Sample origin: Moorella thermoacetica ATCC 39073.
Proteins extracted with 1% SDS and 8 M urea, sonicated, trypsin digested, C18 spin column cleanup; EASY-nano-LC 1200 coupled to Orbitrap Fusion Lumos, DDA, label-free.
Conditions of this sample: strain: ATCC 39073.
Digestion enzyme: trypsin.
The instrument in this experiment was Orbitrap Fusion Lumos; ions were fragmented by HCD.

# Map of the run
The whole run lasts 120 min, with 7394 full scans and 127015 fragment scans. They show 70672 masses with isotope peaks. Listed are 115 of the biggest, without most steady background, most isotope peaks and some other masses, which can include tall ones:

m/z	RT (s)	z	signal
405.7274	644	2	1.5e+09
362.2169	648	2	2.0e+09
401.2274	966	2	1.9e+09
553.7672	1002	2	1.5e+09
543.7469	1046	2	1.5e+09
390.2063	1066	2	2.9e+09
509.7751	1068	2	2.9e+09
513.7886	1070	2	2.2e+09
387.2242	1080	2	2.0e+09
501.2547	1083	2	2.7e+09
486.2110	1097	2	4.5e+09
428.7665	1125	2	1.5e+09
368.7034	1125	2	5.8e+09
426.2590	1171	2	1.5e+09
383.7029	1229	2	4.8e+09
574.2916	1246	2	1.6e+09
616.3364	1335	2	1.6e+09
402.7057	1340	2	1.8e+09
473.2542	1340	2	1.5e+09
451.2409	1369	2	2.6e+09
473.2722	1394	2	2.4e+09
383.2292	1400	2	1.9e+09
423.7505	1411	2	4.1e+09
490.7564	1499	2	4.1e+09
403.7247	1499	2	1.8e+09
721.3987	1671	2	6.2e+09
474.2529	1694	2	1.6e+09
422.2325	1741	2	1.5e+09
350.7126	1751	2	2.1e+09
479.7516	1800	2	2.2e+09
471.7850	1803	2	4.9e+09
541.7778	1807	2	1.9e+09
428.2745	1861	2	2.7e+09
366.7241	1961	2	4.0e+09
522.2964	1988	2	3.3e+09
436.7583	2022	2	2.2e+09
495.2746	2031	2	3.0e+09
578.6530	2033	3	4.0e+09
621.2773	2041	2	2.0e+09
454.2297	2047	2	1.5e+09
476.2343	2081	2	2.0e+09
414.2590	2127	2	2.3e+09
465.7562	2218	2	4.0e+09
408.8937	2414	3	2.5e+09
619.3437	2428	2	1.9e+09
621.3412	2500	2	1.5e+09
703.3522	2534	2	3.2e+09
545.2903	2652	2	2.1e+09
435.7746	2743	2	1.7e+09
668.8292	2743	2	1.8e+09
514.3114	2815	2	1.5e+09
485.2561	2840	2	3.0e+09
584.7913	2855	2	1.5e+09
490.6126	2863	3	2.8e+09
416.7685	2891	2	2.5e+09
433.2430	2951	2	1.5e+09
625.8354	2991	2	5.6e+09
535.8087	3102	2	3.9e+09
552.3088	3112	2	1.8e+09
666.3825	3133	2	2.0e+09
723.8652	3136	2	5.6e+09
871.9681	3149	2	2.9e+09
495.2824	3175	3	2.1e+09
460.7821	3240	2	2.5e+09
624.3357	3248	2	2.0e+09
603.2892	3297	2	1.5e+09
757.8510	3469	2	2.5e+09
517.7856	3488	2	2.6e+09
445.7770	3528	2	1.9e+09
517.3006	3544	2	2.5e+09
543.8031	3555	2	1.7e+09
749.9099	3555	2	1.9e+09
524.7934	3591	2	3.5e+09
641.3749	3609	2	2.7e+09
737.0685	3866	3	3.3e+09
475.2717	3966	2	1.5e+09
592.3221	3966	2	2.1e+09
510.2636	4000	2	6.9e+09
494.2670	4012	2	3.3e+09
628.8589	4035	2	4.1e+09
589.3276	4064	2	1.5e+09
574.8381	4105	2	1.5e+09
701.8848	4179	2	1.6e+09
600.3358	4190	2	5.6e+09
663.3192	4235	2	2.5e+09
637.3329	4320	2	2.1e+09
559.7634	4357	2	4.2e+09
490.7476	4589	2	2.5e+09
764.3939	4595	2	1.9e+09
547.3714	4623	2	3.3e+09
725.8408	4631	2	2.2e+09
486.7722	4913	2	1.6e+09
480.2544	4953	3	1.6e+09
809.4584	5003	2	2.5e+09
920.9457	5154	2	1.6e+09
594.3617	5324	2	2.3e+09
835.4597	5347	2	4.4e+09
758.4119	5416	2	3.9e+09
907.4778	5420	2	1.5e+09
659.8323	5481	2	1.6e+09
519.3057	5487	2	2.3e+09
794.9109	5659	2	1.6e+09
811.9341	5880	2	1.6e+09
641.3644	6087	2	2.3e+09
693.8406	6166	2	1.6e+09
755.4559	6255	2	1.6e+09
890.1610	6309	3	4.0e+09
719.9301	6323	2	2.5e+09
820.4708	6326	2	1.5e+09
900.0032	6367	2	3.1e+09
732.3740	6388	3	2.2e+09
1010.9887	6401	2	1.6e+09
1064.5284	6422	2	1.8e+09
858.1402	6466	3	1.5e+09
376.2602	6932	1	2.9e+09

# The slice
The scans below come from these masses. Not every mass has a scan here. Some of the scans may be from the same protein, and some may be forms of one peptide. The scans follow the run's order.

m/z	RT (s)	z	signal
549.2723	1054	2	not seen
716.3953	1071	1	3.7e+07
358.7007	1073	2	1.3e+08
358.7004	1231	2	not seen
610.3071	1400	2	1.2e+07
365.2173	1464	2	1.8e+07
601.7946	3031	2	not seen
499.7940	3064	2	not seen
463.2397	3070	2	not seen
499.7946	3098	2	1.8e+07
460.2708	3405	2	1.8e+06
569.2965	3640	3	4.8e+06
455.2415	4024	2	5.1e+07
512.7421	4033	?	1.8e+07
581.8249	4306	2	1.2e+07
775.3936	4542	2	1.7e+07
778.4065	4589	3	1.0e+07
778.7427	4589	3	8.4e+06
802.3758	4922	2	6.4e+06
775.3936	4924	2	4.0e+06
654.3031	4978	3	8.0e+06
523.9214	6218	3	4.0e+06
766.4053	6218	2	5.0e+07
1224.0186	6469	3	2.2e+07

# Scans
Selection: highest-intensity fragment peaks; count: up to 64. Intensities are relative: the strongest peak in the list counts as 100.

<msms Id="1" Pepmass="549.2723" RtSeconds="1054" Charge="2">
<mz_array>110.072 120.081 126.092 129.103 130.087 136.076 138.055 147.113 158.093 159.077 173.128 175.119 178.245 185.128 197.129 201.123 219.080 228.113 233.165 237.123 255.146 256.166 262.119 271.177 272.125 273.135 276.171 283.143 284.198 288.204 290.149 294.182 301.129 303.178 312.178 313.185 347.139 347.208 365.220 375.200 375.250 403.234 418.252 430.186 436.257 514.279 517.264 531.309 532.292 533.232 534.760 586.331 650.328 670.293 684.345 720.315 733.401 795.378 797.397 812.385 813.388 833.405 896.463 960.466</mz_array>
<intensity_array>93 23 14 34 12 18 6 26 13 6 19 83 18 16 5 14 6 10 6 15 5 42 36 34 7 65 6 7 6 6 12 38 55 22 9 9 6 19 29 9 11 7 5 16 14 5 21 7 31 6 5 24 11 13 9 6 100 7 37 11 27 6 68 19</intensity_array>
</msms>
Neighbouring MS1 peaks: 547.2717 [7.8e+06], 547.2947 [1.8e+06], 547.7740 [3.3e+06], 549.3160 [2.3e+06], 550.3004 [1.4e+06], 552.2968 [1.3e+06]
Fragment annotation:
175.119,y1 +R
303.178,y2 +Q
533.232,y4 +DD
670.293,y5 +H
201.123,b2 +SL
158.093,y1-NH3
173.128,a2
110.072,immonium H
Putative IDs:
#1 SLNLHDDQR | 65%
#2 other | 35%

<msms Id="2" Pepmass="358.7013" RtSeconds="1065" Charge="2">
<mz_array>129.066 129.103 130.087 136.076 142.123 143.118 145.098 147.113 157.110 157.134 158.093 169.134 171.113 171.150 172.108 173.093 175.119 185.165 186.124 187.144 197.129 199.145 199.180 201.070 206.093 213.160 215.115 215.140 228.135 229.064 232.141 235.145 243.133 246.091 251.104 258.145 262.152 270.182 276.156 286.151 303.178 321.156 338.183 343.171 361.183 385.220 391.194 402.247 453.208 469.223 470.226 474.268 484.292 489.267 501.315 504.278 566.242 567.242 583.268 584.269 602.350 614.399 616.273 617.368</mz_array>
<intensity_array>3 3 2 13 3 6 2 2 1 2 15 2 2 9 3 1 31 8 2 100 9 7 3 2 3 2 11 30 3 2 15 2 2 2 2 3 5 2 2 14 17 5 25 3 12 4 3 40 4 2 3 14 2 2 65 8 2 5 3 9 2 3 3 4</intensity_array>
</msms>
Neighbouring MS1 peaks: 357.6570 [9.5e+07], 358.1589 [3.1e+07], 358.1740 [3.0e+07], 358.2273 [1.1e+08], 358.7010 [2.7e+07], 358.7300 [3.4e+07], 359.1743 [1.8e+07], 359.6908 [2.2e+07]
Fragment annotation:
147.113,y1 +K
489.267,y5
171.113,b2 +GI
228.135,b3 +G
129.103,y1-H2O
130.087,y1-NH3
143.118,a2
Putative IDs:
#1 GIGGGDLK | 85%
#2 other | 15%

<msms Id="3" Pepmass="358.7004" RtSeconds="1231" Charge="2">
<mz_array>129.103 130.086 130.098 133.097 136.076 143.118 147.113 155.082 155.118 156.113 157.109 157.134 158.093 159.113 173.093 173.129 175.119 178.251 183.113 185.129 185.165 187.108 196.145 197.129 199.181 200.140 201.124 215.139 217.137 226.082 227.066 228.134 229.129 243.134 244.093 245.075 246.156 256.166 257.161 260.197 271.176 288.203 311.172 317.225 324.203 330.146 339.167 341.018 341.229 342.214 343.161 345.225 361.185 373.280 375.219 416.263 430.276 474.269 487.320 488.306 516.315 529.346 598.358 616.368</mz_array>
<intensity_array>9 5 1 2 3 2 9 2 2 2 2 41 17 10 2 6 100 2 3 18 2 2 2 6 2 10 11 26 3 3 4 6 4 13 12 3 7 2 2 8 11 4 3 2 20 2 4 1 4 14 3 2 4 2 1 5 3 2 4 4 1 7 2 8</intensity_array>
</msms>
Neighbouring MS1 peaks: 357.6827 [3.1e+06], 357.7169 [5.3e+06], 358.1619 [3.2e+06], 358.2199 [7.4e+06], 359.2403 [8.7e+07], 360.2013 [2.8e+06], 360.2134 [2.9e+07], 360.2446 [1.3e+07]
Fragment annotation:
147.113,y1 +K
260.197,y2 +L
375.219,y3 +D
228.134,b3 +GIG
129.103,y1-H2O
130.086,y1-NH3
143.118,a2
200.140,a3
Putative IDs:
#1 GIGGGDLK | 90%

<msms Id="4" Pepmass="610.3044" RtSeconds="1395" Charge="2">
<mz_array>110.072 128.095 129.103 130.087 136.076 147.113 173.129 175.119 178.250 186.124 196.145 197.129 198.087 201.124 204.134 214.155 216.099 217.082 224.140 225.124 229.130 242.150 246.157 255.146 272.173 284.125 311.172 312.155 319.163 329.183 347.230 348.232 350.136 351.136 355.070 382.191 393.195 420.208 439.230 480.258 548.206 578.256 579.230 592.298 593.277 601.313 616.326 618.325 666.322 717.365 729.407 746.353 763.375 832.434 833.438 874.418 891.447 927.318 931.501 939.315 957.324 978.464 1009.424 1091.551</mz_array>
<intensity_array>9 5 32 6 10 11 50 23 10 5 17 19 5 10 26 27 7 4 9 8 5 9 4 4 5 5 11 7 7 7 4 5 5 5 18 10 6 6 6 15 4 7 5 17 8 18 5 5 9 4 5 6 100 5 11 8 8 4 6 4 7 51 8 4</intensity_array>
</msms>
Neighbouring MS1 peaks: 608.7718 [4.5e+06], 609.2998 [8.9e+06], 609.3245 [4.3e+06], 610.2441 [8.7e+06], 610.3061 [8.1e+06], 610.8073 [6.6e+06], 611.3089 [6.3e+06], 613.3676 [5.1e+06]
Fragment annotation:
175.119,y1 +R
246.157,y2 +A
480.258,y4 +YA
666.322,y6 +GE
763.375,y7 +P
382.191,y7 2+
978.464,y9 +SQ
1091.551,y10 +L
242.150,b2 +QL
329.183,b3 +S
229.130,y2-NH3
746.353,y7-NH3
224.140,b2-H2O
225.124,b2-NH3
311.172,b3-H2O
312.155,b3-NH3
439.230,b4-H2O
214.155,a2
173.129,internal LS-CO
198.087,internal SQ-H2O
201.124,internal LS
216.099,internal SQ
284.125,internal PGE
350.136,internal GEY
136.076,immonium Y
Putative IDs:
#1 QLSQPGEYAAR | 90%

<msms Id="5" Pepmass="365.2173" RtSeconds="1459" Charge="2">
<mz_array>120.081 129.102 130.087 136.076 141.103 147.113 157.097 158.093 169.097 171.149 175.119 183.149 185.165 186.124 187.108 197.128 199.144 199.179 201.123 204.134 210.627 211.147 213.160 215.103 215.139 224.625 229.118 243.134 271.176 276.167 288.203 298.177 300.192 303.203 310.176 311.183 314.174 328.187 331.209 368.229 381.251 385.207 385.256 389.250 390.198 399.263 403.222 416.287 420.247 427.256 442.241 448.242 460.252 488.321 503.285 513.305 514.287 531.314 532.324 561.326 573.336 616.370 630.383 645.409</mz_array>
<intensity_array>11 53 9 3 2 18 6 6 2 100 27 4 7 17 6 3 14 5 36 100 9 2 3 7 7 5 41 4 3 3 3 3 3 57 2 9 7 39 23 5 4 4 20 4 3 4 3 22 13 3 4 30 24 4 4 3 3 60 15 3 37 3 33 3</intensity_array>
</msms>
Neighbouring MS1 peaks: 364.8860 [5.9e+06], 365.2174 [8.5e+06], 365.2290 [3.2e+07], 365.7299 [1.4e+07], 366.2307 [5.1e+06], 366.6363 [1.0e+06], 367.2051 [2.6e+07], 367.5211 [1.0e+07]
Fragment annotation:
175.119,y1 +R
331.209,y3 +GV
460.252,y4 +E
573.336,y5 +L
157.097,b2 +GV
158.093,y1-NH3
442.241,y4-H2O
129.102,a2
Putative IDs:
#1 GVLEGVR | 60%
#2 other | 40%
Looks chimeric with: VVDLVGK (2+, m/z 365.23): y1 147.113, b2 199.144, y2 204.134, y3 303.203, b3 314.174, y4 416.287, b4 427.256, y5 531.314, y6 630.383

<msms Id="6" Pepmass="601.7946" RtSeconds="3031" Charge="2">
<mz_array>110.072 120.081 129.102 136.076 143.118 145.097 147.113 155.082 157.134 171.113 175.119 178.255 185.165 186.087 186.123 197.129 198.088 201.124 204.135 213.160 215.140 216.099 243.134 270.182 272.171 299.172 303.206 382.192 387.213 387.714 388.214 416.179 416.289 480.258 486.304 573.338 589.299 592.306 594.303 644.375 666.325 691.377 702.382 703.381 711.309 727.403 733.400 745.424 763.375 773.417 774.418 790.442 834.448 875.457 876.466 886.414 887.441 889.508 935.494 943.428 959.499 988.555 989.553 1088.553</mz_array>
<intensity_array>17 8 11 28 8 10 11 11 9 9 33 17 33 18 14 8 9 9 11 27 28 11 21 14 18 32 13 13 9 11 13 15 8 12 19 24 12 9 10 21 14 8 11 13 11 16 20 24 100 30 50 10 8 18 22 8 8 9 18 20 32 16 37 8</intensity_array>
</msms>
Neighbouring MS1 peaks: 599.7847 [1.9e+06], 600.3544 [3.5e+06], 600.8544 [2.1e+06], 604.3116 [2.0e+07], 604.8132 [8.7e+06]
Compared with scan 4, the neutral mass is about 17.02 Da lighter. Shared peaks include that scan's y1, y4, y6, y7 and y7 2+.
Fragment annotation:
175.119,y1 +R
480.258,y4 +YAA
666.325,y6 +GE
763.375,y7 +P
382.192,y7 2+
197.129,a2
136.076,immonium Y
Putative IDs:
#1 (pyro)-QLSQPGEYAAR | 90%
Looks chimeric with: TAGAHGVYEGLTASPLTR (3+, m/z 600.98): y4 486.304, y5 573.338, b7 594.303, y6 644.375, y7 745.424, b9 886.414, b10 943.428

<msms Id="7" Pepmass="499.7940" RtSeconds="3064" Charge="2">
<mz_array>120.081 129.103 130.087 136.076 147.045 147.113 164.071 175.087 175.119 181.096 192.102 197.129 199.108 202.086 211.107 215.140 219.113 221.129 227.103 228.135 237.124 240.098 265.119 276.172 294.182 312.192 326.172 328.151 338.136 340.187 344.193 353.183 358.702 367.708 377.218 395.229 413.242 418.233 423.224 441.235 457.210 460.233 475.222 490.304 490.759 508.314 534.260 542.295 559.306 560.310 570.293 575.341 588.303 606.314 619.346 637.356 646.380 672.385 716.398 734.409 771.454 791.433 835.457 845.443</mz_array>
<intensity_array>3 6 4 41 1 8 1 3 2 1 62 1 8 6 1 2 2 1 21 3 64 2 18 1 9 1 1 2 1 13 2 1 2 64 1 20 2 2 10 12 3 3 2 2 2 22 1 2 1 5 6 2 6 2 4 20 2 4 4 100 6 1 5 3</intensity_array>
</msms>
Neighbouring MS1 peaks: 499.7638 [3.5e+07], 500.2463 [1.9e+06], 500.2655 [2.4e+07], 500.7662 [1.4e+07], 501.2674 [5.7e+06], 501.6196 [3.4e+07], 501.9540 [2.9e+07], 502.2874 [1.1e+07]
Fragment annotation:
175.119,y1 +R
460.233,y4 +PGM
559.306,y5 +V
672.385,y6 +L
771.454,y7 +V
228.135,b2 +VQ
211.107,b2-NH3
Putative IDs:
#1 VQVLVPGMR | 90%
Looks chimeric with: YTPEITFK (2+, m/z 499.76): y1 147.113, b2 265.119, y2 294.182, y3 395.229, y4 508.314, y5 637.356, y6 734.409, y7 835.457

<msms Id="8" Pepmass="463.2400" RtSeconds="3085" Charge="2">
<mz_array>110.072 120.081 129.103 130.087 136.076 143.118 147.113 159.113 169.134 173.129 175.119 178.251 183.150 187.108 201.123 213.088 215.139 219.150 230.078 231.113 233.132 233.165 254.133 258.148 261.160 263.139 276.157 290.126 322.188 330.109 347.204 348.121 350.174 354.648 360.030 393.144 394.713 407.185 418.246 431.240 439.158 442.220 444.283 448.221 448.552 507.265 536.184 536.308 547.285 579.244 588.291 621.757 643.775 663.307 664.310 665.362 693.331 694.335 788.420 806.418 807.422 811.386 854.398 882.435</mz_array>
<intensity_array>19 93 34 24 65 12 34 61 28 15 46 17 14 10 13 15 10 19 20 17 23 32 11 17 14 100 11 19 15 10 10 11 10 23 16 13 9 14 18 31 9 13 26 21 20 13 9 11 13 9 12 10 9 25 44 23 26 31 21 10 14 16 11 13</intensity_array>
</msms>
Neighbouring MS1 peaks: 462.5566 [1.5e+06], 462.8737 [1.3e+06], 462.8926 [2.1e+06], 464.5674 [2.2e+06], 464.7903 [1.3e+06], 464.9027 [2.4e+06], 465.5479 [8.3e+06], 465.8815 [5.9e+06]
Fragment annotation:
147.113,y1 +K
276.157,y2 +E
536.308,y4 +FL
665.362,y5 +E
129.103,y1-H2O
130.087,y1-NH3
258.148,y2-H2O
233.132,a2
431.240,precursor-CH4SO 2+
120.081,immonium F
Putative IDs:
#1 M(ox)LEFLEK | 99%

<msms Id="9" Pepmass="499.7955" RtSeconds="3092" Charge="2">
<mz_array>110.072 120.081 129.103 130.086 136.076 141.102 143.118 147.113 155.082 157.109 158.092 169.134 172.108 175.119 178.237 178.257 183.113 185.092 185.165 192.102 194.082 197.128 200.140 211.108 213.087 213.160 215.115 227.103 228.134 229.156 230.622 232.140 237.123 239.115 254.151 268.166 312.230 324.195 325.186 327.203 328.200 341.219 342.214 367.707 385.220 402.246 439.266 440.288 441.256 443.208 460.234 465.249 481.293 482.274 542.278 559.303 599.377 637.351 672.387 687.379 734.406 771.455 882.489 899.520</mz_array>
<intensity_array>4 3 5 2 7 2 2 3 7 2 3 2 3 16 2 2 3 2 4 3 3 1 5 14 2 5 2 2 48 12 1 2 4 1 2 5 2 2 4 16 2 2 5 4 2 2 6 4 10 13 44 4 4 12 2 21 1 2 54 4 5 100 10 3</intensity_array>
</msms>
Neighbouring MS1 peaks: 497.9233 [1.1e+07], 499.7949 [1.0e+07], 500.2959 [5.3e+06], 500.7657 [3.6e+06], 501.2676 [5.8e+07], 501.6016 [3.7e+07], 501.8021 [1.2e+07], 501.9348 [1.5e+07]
The same precursor as scan 7 and at about the same time. The peaks in common include scan 7's b2, y1, y4, y5, y6 and y7.
Fragment annotation:
175.119,y1 +R
460.234,y4 +PGM
230.622,y4 2+
559.303,y5 +V
672.387,y6 +L
771.455,y7 +V
899.520,y8 +Q
228.134,b2 +VQ
327.203,b3 +V
440.288,b4 +L
157.109,y1-H2O
158.092,y1-NH3
443.208,y4-NH3
542.278,y5-NH3
882.489,y8-NH3
211.108,b2-NH3
200.140,a2
155.082,internal PG
169.134,internal VP-CO
185.165,internal VL-CO
197.128,internal VP
213.160,internal VL
254.151,internal VPG
312.230,internal VLV
341.219,internal QVL
Putative IDs:
#1 VQVLVPGMR | 99%

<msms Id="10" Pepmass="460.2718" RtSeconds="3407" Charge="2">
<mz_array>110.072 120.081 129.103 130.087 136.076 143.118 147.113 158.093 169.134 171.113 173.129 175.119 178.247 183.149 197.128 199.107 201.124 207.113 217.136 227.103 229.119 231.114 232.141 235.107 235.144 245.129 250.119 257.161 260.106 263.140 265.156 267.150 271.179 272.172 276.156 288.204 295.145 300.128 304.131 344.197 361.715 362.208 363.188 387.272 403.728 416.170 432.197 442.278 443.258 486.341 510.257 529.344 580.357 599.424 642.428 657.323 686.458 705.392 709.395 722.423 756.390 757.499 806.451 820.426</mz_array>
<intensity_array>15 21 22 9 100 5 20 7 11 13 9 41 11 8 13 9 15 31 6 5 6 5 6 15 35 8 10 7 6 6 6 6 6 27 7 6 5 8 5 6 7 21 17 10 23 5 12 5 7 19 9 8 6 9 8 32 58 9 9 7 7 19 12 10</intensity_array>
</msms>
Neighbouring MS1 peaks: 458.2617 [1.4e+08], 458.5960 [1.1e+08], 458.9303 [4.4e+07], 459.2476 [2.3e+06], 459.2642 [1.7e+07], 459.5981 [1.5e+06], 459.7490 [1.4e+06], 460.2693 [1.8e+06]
Fragment annotation:
175.119,y1 +R
288.204,y2 +L
529.344,y4 +LQ
642.428,y5 +I
158.093,y1-NH3
271.179,y2-NH3
260.106,b2-H2O
250.119,a2
136.076,immonium Y
Putative IDs:
#1 YNILQLR | 60%
#2 other | 40%
Looks chimeric with: YASLVVLR (2+, m/z 460.78): b2 235.107, y3 387.272, y4 486.341, y5 599.424, y6 686.458

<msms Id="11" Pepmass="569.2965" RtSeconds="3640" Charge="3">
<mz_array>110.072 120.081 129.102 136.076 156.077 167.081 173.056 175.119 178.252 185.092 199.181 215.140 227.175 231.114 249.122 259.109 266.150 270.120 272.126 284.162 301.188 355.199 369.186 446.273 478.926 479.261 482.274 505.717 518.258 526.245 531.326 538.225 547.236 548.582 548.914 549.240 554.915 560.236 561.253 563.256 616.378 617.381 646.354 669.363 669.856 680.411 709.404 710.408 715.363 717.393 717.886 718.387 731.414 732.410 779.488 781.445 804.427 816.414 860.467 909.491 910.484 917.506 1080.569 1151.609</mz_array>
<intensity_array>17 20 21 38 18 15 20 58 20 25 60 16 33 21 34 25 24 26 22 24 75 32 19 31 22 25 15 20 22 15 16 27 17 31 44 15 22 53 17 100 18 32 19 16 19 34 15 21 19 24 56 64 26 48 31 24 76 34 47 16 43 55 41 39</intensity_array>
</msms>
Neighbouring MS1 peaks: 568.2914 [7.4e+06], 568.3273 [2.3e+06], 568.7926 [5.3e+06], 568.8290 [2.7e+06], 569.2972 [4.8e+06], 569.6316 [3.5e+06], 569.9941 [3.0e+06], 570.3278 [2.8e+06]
Fragment annotation:
175.119,y1 +R
531.326,y4 +EVK
646.354,y5 +D
717.393,y6 +A
804.427,y7 +S
917.506,y8 +L
1080.569,y9 +Y
1151.609,y10 +A
669.363,y12 2+ +SV
717.886,y13 2+ +P
478.926,y13 3+
173.056,b2 +DG
272.126,b3 +V
266.150,internal VPS-H2O
284.162,internal VPS
355.199,internal PSVA
136.076,immonium Y
479.261,y13 3+ isotope
718.387,y13 2+ isotope
Putative IDs:
#1 DGVPSVAYLSADEVKR | 99%
Looks chimeric with: KQPGVVAVLTADDIPGK (3+, m/z 569.99): y3 301.188, b7 680.411, y7 715.363, y8 816.414

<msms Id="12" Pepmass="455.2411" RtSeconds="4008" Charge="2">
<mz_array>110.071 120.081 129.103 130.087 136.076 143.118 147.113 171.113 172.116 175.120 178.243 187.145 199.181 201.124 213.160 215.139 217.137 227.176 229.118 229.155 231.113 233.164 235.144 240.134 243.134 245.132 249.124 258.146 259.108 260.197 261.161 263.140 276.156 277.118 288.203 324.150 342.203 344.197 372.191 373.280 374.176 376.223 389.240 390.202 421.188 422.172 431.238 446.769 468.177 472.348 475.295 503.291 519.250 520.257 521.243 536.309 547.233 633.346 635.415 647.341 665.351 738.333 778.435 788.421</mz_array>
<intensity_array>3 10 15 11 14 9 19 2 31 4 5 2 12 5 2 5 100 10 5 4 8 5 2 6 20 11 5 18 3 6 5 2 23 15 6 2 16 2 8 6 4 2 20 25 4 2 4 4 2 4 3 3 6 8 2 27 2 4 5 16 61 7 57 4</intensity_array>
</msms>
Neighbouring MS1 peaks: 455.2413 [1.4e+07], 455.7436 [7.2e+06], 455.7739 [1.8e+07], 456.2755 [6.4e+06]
Relative to scan 8, the neutral mass is about 16.00 Da lighter. Recurring here: scan 8's y1, y2, y4 and y5.
Fragment annotation:
147.113,y1 +K
276.156,y2 +E
389.240,y3 +L
536.309,y4 +F
665.351,y5 +E
778.435,y6 +L
245.132,b2 +ML
374.176,b3 +E
521.243,b4 +F
129.103,y1-H2O
130.087,y1-NH3
258.146,y2-H2O
647.341,y5-H2O
217.137,a2
215.139,internal LE-CO
233.164,internal FL-CO
243.134,internal LE
249.124,internal EF-CO
259.108,internal EF-H2O
261.161,internal FL
277.118,internal EF
372.191,internal LEF-H2O
390.202,internal LEF
519.250,internal EFLE
120.081,immonium F
Putative IDs:
#1 MLEFLEK | 99%

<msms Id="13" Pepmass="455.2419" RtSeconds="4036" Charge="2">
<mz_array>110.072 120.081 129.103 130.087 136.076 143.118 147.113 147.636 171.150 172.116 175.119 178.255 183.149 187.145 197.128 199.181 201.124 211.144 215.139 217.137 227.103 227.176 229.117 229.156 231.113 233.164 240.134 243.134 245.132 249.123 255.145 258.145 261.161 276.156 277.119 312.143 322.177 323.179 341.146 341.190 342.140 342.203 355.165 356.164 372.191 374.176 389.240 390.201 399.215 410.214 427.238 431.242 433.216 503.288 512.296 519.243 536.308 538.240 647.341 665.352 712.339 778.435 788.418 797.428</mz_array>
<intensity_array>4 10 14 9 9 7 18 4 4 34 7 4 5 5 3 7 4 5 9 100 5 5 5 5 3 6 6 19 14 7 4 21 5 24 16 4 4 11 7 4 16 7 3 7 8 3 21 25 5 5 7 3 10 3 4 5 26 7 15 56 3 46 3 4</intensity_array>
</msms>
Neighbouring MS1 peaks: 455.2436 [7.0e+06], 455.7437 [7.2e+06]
The same precursor as scan 12 and at about the same time. Shared peaks include scan 12's b2, b3, y1, y2, y3, y4, y5 and y6.
Fragment annotation:
147.113,y1 +K
276.156,y2 +E
389.240,y3 +L
536.308,y4 +F
665.352,y5 +E
778.435,y6 +L
245.132,b2 +ML
374.176,b3 +E
129.103,y1-H2O
130.087,y1-NH3
258.145,y2-H2O
647.341,y5-H2O
356.164,b3-H2O
217.137,a2
215.139,internal LE-CO
233.164,internal FL-CO
243.134,internal LE
249.123,internal EF-CO
261.161,internal FL
277.119,internal EF
372.191,internal LEF-H2O
390.201,internal LEF
503.288,internal LEFL
519.243,internal EFLE
120.081,immonium F
Putative IDs:
#1 MLEFLEK | 99%

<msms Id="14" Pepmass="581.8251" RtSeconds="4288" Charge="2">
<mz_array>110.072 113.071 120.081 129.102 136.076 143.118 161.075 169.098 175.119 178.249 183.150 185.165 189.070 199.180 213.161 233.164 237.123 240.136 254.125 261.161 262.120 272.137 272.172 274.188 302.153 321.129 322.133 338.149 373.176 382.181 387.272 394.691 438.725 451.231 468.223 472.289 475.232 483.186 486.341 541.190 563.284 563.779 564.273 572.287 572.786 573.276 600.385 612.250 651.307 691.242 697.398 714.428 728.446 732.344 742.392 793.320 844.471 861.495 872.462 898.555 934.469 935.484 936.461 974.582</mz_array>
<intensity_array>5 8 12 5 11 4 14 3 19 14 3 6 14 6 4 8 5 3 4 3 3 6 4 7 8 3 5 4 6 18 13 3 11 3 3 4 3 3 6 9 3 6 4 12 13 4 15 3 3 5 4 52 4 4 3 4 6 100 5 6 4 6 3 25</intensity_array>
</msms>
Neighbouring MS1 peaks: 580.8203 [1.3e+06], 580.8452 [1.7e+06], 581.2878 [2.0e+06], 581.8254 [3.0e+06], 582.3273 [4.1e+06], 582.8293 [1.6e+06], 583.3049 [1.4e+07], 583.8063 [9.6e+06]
Fragment annotation:
175.119,y1 +R
274.188,y2 +V
387.272,y3 +I
486.341,y4 +V
600.385,y5 +N
714.428,y6 +N
861.495,y7 +F
974.582,y8 +I
189.070,b2 +GM
302.153,b3 +I
697.398,y6-NH3
844.471,y7-NH3
161.075,a2
185.165,internal VI-CO
213.161,internal VI
233.164,internal IF-CO
261.161,internal IF
262.120,internal FN
475.232,internal FNNV
120.081,immonium F
Putative IDs:
#1 GMIFNNVIVR | 99%

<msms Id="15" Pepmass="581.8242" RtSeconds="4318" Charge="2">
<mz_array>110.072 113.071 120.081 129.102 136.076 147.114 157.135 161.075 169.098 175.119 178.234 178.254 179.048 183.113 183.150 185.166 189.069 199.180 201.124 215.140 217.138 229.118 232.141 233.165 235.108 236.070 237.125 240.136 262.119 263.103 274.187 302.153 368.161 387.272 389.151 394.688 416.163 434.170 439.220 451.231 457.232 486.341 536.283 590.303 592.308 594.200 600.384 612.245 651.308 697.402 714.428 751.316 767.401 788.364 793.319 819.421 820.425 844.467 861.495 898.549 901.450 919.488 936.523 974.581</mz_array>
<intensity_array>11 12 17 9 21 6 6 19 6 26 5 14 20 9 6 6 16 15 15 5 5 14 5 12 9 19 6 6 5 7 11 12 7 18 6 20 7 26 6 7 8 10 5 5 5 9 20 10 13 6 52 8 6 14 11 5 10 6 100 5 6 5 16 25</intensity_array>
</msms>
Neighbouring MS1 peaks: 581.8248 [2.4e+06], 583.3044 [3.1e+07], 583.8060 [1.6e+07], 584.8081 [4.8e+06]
The same precursor as scan 14 and at about the same time. Shared peaks include that scan's y1, y2, y3, y4, y5, y6, y7 and y8.
Fragment annotation:
175.119,y1 +R
274.187,y2 +V
387.272,y3 +I
486.341,y4 +V
600.384,y5 +N
714.428,y6 +N
861.495,y7 +F
974.581,y8 +I
189.069,b2 +GM
302.153,b3 +I
697.402,y6-NH3
844.467,y7-NH3
161.075,a2
262.119,internal FN
120.081,immonium F
Putative IDs:
#1 GMIFNNVIVR | 99%

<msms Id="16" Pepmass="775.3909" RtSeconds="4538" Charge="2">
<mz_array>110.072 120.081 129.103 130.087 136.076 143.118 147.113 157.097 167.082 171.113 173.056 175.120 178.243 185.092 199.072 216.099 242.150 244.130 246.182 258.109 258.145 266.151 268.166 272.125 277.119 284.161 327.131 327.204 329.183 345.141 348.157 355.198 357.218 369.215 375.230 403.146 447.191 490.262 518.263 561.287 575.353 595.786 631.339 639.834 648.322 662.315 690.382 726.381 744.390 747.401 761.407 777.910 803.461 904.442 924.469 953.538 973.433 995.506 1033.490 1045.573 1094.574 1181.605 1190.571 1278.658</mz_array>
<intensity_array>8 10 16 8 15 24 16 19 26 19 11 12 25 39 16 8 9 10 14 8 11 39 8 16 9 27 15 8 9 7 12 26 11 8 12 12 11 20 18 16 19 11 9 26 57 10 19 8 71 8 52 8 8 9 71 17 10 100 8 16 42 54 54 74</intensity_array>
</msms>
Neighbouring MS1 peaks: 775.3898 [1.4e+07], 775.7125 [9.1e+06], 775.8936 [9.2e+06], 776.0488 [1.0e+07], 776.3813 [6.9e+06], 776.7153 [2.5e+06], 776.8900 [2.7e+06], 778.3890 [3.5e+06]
Relative to scan 11, the neutral mass is about 156.10 Da lighter. The peaks in common include scan 11's b2 and b3. Shifted by that mass: scan 11's y6 to 561.287 (y5 here), y7 to 648.322 (y6 here), y8 to 761.407 (y7 here), y9 to 924.469 (y8 here), y10 to 995.506 (y9 here).
Fragment annotation:
147.113,y1 +K
246.182,y2 +V
561.287,y5 +ADE
648.322,y6 +S
761.407,y7 +L
924.469,y8 +Y
995.506,y9 +A
1094.574,y10 +V
1181.605,y11 +S
1278.658,y12 +P
639.834,y12 2+
173.056,b2 +DG
272.125,b3 +V
129.103,y1-H2O
130.087,y1-NH3
357.218,y3-H2O
244.130,a3
143.118,internal VA-CO
157.097,internal GV
167.082,internal PS-H2O
171.113,internal VA
185.092,internal PS
258.145,internal SVA
266.151,internal VPS-H2O
284.161,internal VPS
355.198,internal PSVA
403.146,internal SADE
518.263,internal PSVAY
136.076,immonium Y
Putative IDs:
#1 DGVPSVAYLSADEVK | 99%

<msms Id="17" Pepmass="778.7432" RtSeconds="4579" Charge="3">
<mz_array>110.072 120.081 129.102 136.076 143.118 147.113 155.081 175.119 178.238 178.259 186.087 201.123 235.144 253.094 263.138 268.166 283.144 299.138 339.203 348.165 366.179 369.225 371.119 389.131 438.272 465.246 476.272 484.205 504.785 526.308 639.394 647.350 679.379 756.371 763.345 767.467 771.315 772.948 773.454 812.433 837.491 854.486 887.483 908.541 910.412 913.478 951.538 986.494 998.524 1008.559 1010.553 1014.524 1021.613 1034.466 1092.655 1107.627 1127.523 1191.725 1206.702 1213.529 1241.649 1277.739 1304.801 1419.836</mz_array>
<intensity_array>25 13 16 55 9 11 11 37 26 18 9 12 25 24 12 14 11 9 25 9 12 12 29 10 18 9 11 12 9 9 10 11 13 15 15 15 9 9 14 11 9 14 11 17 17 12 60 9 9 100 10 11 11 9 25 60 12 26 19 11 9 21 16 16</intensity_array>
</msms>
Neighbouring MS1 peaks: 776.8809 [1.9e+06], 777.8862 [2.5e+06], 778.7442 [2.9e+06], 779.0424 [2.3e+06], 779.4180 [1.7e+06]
Fragment annotation:
175.119,y1 +R
526.308,y4 +TLH
639.394,y5 +L
854.486,y8 +SGA
951.538,y9 +P
476.272,y9 2+
1008.559,y10 +G
504.785,y10 2+
1107.627,y11 +V
1206.702,y12 +V
1277.739,y13 +A
772.948,y16 2+ +PGI
389.131,b4
1127.523,b12
371.119,b4-H2O
484.205,b5-H2O
771.315,b8-H2O
155.081,internal PG
268.166,internal PGI
299.138,internal GPSG
339.203,internal PGIA
438.272,internal PGIAV
110.072,immonium H
773.454,y16 2+ isotope
Putative IDs:
#1 ESGDLEGTPGIAVVGPSGALTLHR selected as M+1 | 99%

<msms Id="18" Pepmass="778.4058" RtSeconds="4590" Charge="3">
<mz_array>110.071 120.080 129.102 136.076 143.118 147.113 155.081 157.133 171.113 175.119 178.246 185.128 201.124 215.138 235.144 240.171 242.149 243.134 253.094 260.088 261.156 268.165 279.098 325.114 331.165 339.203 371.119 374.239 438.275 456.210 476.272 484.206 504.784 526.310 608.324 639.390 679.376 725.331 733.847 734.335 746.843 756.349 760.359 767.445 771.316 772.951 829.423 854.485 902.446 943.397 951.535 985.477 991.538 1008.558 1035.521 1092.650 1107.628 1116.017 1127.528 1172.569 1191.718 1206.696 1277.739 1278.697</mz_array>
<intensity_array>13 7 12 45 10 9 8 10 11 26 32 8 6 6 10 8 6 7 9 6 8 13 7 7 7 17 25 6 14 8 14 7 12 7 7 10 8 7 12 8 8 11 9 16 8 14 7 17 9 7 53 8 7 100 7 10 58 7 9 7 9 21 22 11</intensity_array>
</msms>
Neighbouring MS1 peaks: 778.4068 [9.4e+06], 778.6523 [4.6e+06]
Fragment annotation:
175.119,y1 +R
526.310,y4 +TLH
639.390,y5 +L
767.445,y7 +GA
854.485,y8 +S
951.535,y9 +P
476.272,y9 2+
1008.558,y10 +G
504.784,y10 2+
1107.628,y11 +V
1206.696,y12 +V
1277.739,y13 +A
772.951,y16 2+ +PGI
943.397,b10
1127.528,b12 +IA
991.538,y10-NH3
371.119,b4-H2O
484.206,b5-H2O
771.316,b8-H2O
143.118,internal GI-CO
155.081,internal PG
157.133,internal IA-CO
171.113,internal GI
185.128,internal IA
215.138,internal LT
242.149,internal GIA
243.134,internal LE
260.088,internal SGD
268.165,internal PGI
339.203,internal PGIA
110.071,immonium H
Putative IDs:
#1 ESGDLEGTPGIAVVGPSGALTLHR | 99%

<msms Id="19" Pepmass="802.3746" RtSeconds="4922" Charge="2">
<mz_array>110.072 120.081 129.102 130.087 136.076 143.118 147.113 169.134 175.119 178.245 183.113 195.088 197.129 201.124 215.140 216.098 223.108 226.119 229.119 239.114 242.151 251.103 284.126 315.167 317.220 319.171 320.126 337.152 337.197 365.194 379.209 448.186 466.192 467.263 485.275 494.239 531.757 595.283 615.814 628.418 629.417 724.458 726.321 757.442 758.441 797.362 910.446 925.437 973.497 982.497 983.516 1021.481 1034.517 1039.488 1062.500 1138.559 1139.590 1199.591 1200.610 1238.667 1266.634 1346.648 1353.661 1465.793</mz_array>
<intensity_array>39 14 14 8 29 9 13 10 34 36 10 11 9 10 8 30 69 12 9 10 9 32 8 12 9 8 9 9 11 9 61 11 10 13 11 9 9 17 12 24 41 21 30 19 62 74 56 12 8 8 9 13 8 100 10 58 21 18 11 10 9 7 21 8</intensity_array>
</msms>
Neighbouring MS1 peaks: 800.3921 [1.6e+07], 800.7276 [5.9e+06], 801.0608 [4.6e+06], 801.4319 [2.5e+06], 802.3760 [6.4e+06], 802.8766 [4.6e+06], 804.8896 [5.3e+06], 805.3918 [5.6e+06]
Fragment annotation:
175.119,y1 +R
379.209,y3 +GF
494.239,y4 +D
595.283,y5 +T
726.321,y6 +M
797.362,y7 +A
910.446,y8 +I
1039.488,y9 +E
1138.559,y10 +V
1353.661,y12 +SQ
251.103,b2 +SY
466.192,b4 +SQ
1021.481,y9-H2O
320.126,b3-H2O
448.186,b4-H2O
223.108,a2
201.124,internal VE-CO
216.098,internal SQ
229.119,internal VE
315.167,internal SQV
120.081,immonium F
136.076,immonium Y
Putative IDs:
#1 SYSQVEIAMTDGFR | 99%

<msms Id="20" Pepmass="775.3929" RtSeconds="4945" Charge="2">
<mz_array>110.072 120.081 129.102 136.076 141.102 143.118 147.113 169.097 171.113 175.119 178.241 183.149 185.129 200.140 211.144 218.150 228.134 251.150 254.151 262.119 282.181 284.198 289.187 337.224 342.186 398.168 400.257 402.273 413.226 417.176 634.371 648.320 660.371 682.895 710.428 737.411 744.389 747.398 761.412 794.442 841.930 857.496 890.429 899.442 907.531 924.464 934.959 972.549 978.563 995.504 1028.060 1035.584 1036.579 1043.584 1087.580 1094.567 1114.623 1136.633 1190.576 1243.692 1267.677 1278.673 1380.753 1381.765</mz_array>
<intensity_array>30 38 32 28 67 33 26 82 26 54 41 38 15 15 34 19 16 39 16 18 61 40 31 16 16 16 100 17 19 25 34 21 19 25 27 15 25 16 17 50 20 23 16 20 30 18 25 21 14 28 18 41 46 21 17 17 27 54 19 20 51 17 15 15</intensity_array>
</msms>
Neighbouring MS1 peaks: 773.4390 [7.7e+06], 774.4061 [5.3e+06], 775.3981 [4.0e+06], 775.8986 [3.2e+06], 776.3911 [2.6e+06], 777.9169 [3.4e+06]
Same precursor as scan 16, but 7 min later. The peaks in common include scan 16's y1, y6, y7, y8, y9, y10 and y12.
Fragment annotation:
147.113,y1 +K
648.320,y6
761.412,y7 +L
924.464,y8 +Y
995.504,y9 +A
1094.567,y10 +V
1278.673,y12 +PS
129.102,y1-H2O
744.389,y7-NH3
136.076,immonium Y
Putative IDs:
#1 DGVPSVAYLSADEVK | 90%
Looks chimeric with: APIMTGALGSTFIAAK (2+, m/z 774.93): b2 169.097, y2 218.150, b3 282.181, y3 289.187, y4 402.273, y8 794.442, y9 907.531, y10 978.563, y11 1035.584, y12 1136.633, y13 1267.677, y14 1380.753

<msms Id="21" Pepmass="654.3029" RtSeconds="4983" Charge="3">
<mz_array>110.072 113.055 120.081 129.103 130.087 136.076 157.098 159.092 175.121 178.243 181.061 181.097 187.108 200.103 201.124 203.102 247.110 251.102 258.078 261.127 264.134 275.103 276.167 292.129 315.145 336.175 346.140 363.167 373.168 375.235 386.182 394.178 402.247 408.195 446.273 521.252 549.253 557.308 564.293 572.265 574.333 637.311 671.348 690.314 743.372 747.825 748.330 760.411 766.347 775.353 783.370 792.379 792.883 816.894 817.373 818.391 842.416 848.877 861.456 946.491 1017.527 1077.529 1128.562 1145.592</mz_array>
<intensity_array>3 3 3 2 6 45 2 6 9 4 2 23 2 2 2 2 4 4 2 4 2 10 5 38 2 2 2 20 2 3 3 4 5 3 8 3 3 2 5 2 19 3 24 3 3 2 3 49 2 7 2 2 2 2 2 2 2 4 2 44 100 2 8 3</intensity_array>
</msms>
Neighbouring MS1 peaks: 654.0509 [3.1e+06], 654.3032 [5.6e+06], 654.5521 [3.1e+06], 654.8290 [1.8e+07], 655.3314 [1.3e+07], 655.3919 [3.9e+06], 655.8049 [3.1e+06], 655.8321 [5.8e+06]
Fragment annotation: no assignments
Putative IDs: unidentified
Seems to contain ions of: YQAWWQAVTR (2+, m/z 654.83): y1 175.121, y2 276.167, b2 292.129, b3 363.167, y3 375.235, y4 446.273, y5 574.333, y6 760.411, y7 946.491, y8 1017.527, y9 1145.592

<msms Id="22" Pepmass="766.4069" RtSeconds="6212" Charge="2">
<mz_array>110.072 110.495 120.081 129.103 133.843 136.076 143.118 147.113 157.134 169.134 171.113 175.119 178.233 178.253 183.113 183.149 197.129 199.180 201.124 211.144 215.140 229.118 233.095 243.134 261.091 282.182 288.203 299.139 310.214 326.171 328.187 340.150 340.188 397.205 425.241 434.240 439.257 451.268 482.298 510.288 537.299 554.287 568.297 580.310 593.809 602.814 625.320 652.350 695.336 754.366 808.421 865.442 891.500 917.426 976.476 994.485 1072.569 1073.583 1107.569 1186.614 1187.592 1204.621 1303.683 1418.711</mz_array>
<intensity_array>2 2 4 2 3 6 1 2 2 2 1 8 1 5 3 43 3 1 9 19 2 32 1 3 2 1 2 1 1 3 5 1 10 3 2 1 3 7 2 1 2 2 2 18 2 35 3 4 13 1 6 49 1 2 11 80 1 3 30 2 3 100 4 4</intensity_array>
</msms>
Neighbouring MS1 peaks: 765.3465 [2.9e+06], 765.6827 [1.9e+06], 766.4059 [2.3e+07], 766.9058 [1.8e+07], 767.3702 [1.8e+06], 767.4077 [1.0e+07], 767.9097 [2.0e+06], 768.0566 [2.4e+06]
Fragment annotation:
175.119,y1 +R
288.203,y2 +L
451.268,y3 +Y
580.310,y4 +E
695.336,y5 +D
808.421,y6 +L
865.442,y7 +G
994.485,y8 +E
1107.569,y9 +I
554.287,y9 2+
1204.621,y10 +P
602.814,y10 2+
1303.683,y11 +V
652.350,y11 2+
1418.711,y12 +D
229.118,b2 +ID
328.187,b3 +V
425.241,b4 +P
434.240,y3-NH3
976.476,y8-H2O
1186.614,y10-H2O
1187.592,y10-NH3
593.809,y10-H2O 2+
201.124,a2
143.118,internal GL-CO
169.134,internal VP-CO
171.113,internal GL
183.149,internal PI-CO
197.129,internal VP
211.144,internal PI
215.140,internal IE-CO
243.134,internal IE
310.214,internal VPI
340.188,internal PIE
439.257,internal VPIE
625.320,internal PIEGLD
136.076,immonium Y
Putative IDs:
#1 IDVPIEGLDEYLR | 99%

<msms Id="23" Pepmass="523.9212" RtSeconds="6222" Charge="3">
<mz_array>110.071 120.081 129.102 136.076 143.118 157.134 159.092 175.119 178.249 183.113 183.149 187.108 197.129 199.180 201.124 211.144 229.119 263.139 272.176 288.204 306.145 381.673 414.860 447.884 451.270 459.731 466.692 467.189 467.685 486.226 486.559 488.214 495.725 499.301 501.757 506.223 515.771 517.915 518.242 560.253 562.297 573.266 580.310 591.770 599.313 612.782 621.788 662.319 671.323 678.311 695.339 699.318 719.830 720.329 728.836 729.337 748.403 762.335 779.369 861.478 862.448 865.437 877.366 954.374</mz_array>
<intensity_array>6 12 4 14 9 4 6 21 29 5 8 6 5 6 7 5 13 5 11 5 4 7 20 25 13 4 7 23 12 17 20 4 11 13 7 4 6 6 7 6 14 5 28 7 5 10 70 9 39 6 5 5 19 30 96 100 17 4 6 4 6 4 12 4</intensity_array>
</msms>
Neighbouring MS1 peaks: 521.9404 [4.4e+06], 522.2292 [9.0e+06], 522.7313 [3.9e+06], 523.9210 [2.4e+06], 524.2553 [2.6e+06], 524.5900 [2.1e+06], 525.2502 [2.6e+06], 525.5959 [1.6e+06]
Against scan 22, the neutral mass is about 37.94 Da heavier. Shared peaks include that scan's b2, y1, y2, y3, y4, y5 and y7. Shifted by that mass, divided by the ion's charge: that scan's y9 2+ to 573.266, y10 2+ to 621.788, y11 2+ to 671.323.
Fragment annotation:
175.119,y1 +R
288.204,y2 +L
451.270,y3 +Y
580.310,y4 +E
695.339,y5 +D
865.437,y7 +GL
573.266,y9 2+ +IE(ca)
621.788,y10 2+ +P
414.860,y10 3+
671.323,y11 2+ +V
447.884,y11 3+
728.836,y12 2+ +D
486.226,y12 3+
229.119,b2 +ID
762.335,b7
562.297,y4-H2O
678.311,y5-NH3
612.782,y10-H2O 2+
662.319,y11-H2O 2+
719.830,y12-H2O 2+
720.329,y12-NH3 2+
201.124,a2
517.915,precursor-H2O 3+
518.242,precursor-NH3 3+
183.149,internal PI-CO
197.129,internal VP
211.144,internal PI
136.076,immonium Y
486.559,y12 3+ isotope
729.337,y12 2+ isotope
Putative IDs:
#1 IDVPIEGLDEYLR, carrying a calcium ion in place of two protons (+37.947 Da) at an undetermined site | 90%

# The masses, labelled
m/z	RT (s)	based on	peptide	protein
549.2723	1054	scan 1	SLNLHDDQR (uncertain)	Phosphate propanoyltransferase (Q2RK58), if the peptide is right
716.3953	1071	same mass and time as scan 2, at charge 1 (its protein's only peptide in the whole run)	GIGGGDLK	Type IV leader peptidase family protein (A0AAC9HGA5) (rests on one peptide)
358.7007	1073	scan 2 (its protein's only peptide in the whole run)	GIGGGDLK	Type IV leader peptidase family protein (A0AAC9HGA5) (rests on one peptide)
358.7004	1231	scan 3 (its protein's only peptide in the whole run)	GIGGGDLK	Type IV leader peptidase family protein (A0AAC9HGA5) (rests on one peptide)
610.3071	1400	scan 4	QLSQPGEYAAR	Phosphate propanoyltransferase (Q2RK58)
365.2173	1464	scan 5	GVLEGVR (uncertain)	Phosphate propanoyltransferase (Q2RK58), if the peptide is right
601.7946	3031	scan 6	(pyro)-QLSQPGEYAAR	Phosphate propanoyltransferase (Q2RK58)
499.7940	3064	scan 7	VQVLVPGMR	Phosphate propanoyltransferase (Q2RK58)
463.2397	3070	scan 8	M(ox)LEFLEK	4Fe-4S ferredoxin-type domain-containing protein (Q2RLF7)
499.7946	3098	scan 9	VQVLVPGMR	Phosphate propanoyltransferase (Q2RK58)
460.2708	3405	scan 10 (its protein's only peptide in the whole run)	YNILQLR (uncertain)	Uncharacterized protein (A0A1J5JSR7), if the peptide is right (rests on one peptide)
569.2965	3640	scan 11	DGVPSVAYLSADEVKR	4Fe-4S ferredoxin-type domain-containing protein (Q2RLF7)
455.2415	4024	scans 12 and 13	MLEFLEK	4Fe-4S ferredoxin-type domain-containing protein (Q2RLF7)
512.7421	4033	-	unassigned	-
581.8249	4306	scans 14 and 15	GMIFNNVIVR	Phosphate propanoyltransferase (Q2RK58)
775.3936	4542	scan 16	DGVPSVAYLSADEVK	4Fe-4S ferredoxin-type domain-containing protein (Q2RLF7)
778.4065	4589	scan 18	ESGDLEGTPGIAVVGPSGALTLHR	Phosphate propanoyltransferase (Q2RK58)
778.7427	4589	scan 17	ESGDLEGTPGIAVVGPSGALTLHR selected as M+1	Phosphate propanoyltransferase (Q2RK58)
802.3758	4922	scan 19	SYSQVEIAMTDGFR	Phosphate propanoyltransferase (Q2RK58)
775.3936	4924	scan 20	DGVPSVAYLSADEVK	4Fe-4S ferredoxin-type domain-containing protein (Q2RLF7)
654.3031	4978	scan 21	unassigned	-
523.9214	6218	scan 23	IDVPIEGLDEYLR with a calcium ion in place of two protons (+37.947 Da); the site is not settled	4Fe-4S ferredoxin-type domain-containing protein (Q2RLF7)
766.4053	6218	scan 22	IDVPIEGLDEYLR	4Fe-4S ferredoxin-type domain-containing protein (Q2RLF7)
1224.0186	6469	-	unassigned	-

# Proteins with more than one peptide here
- Scans 4, 6, 7, 9, 14, 15, 17, 18 and 19: 5 peptides of Phosphate propanoyltransferase (Moth_0864, Q2RK58). These scans cover residues 45-55, 78-91, 100-123 and 150-168 of its 200 residues. Scans 1 and 5 may belong here too.
- Scans 8, 11, 12, 13, 16, 20, 22 and 23: 4 peptides of 4Fe-4S ferredoxin-type domain-containing protein (Moth_0398, Q2RLF7). These scans cover residues 1-7, 42-57 and 79-91 of its 96 residues.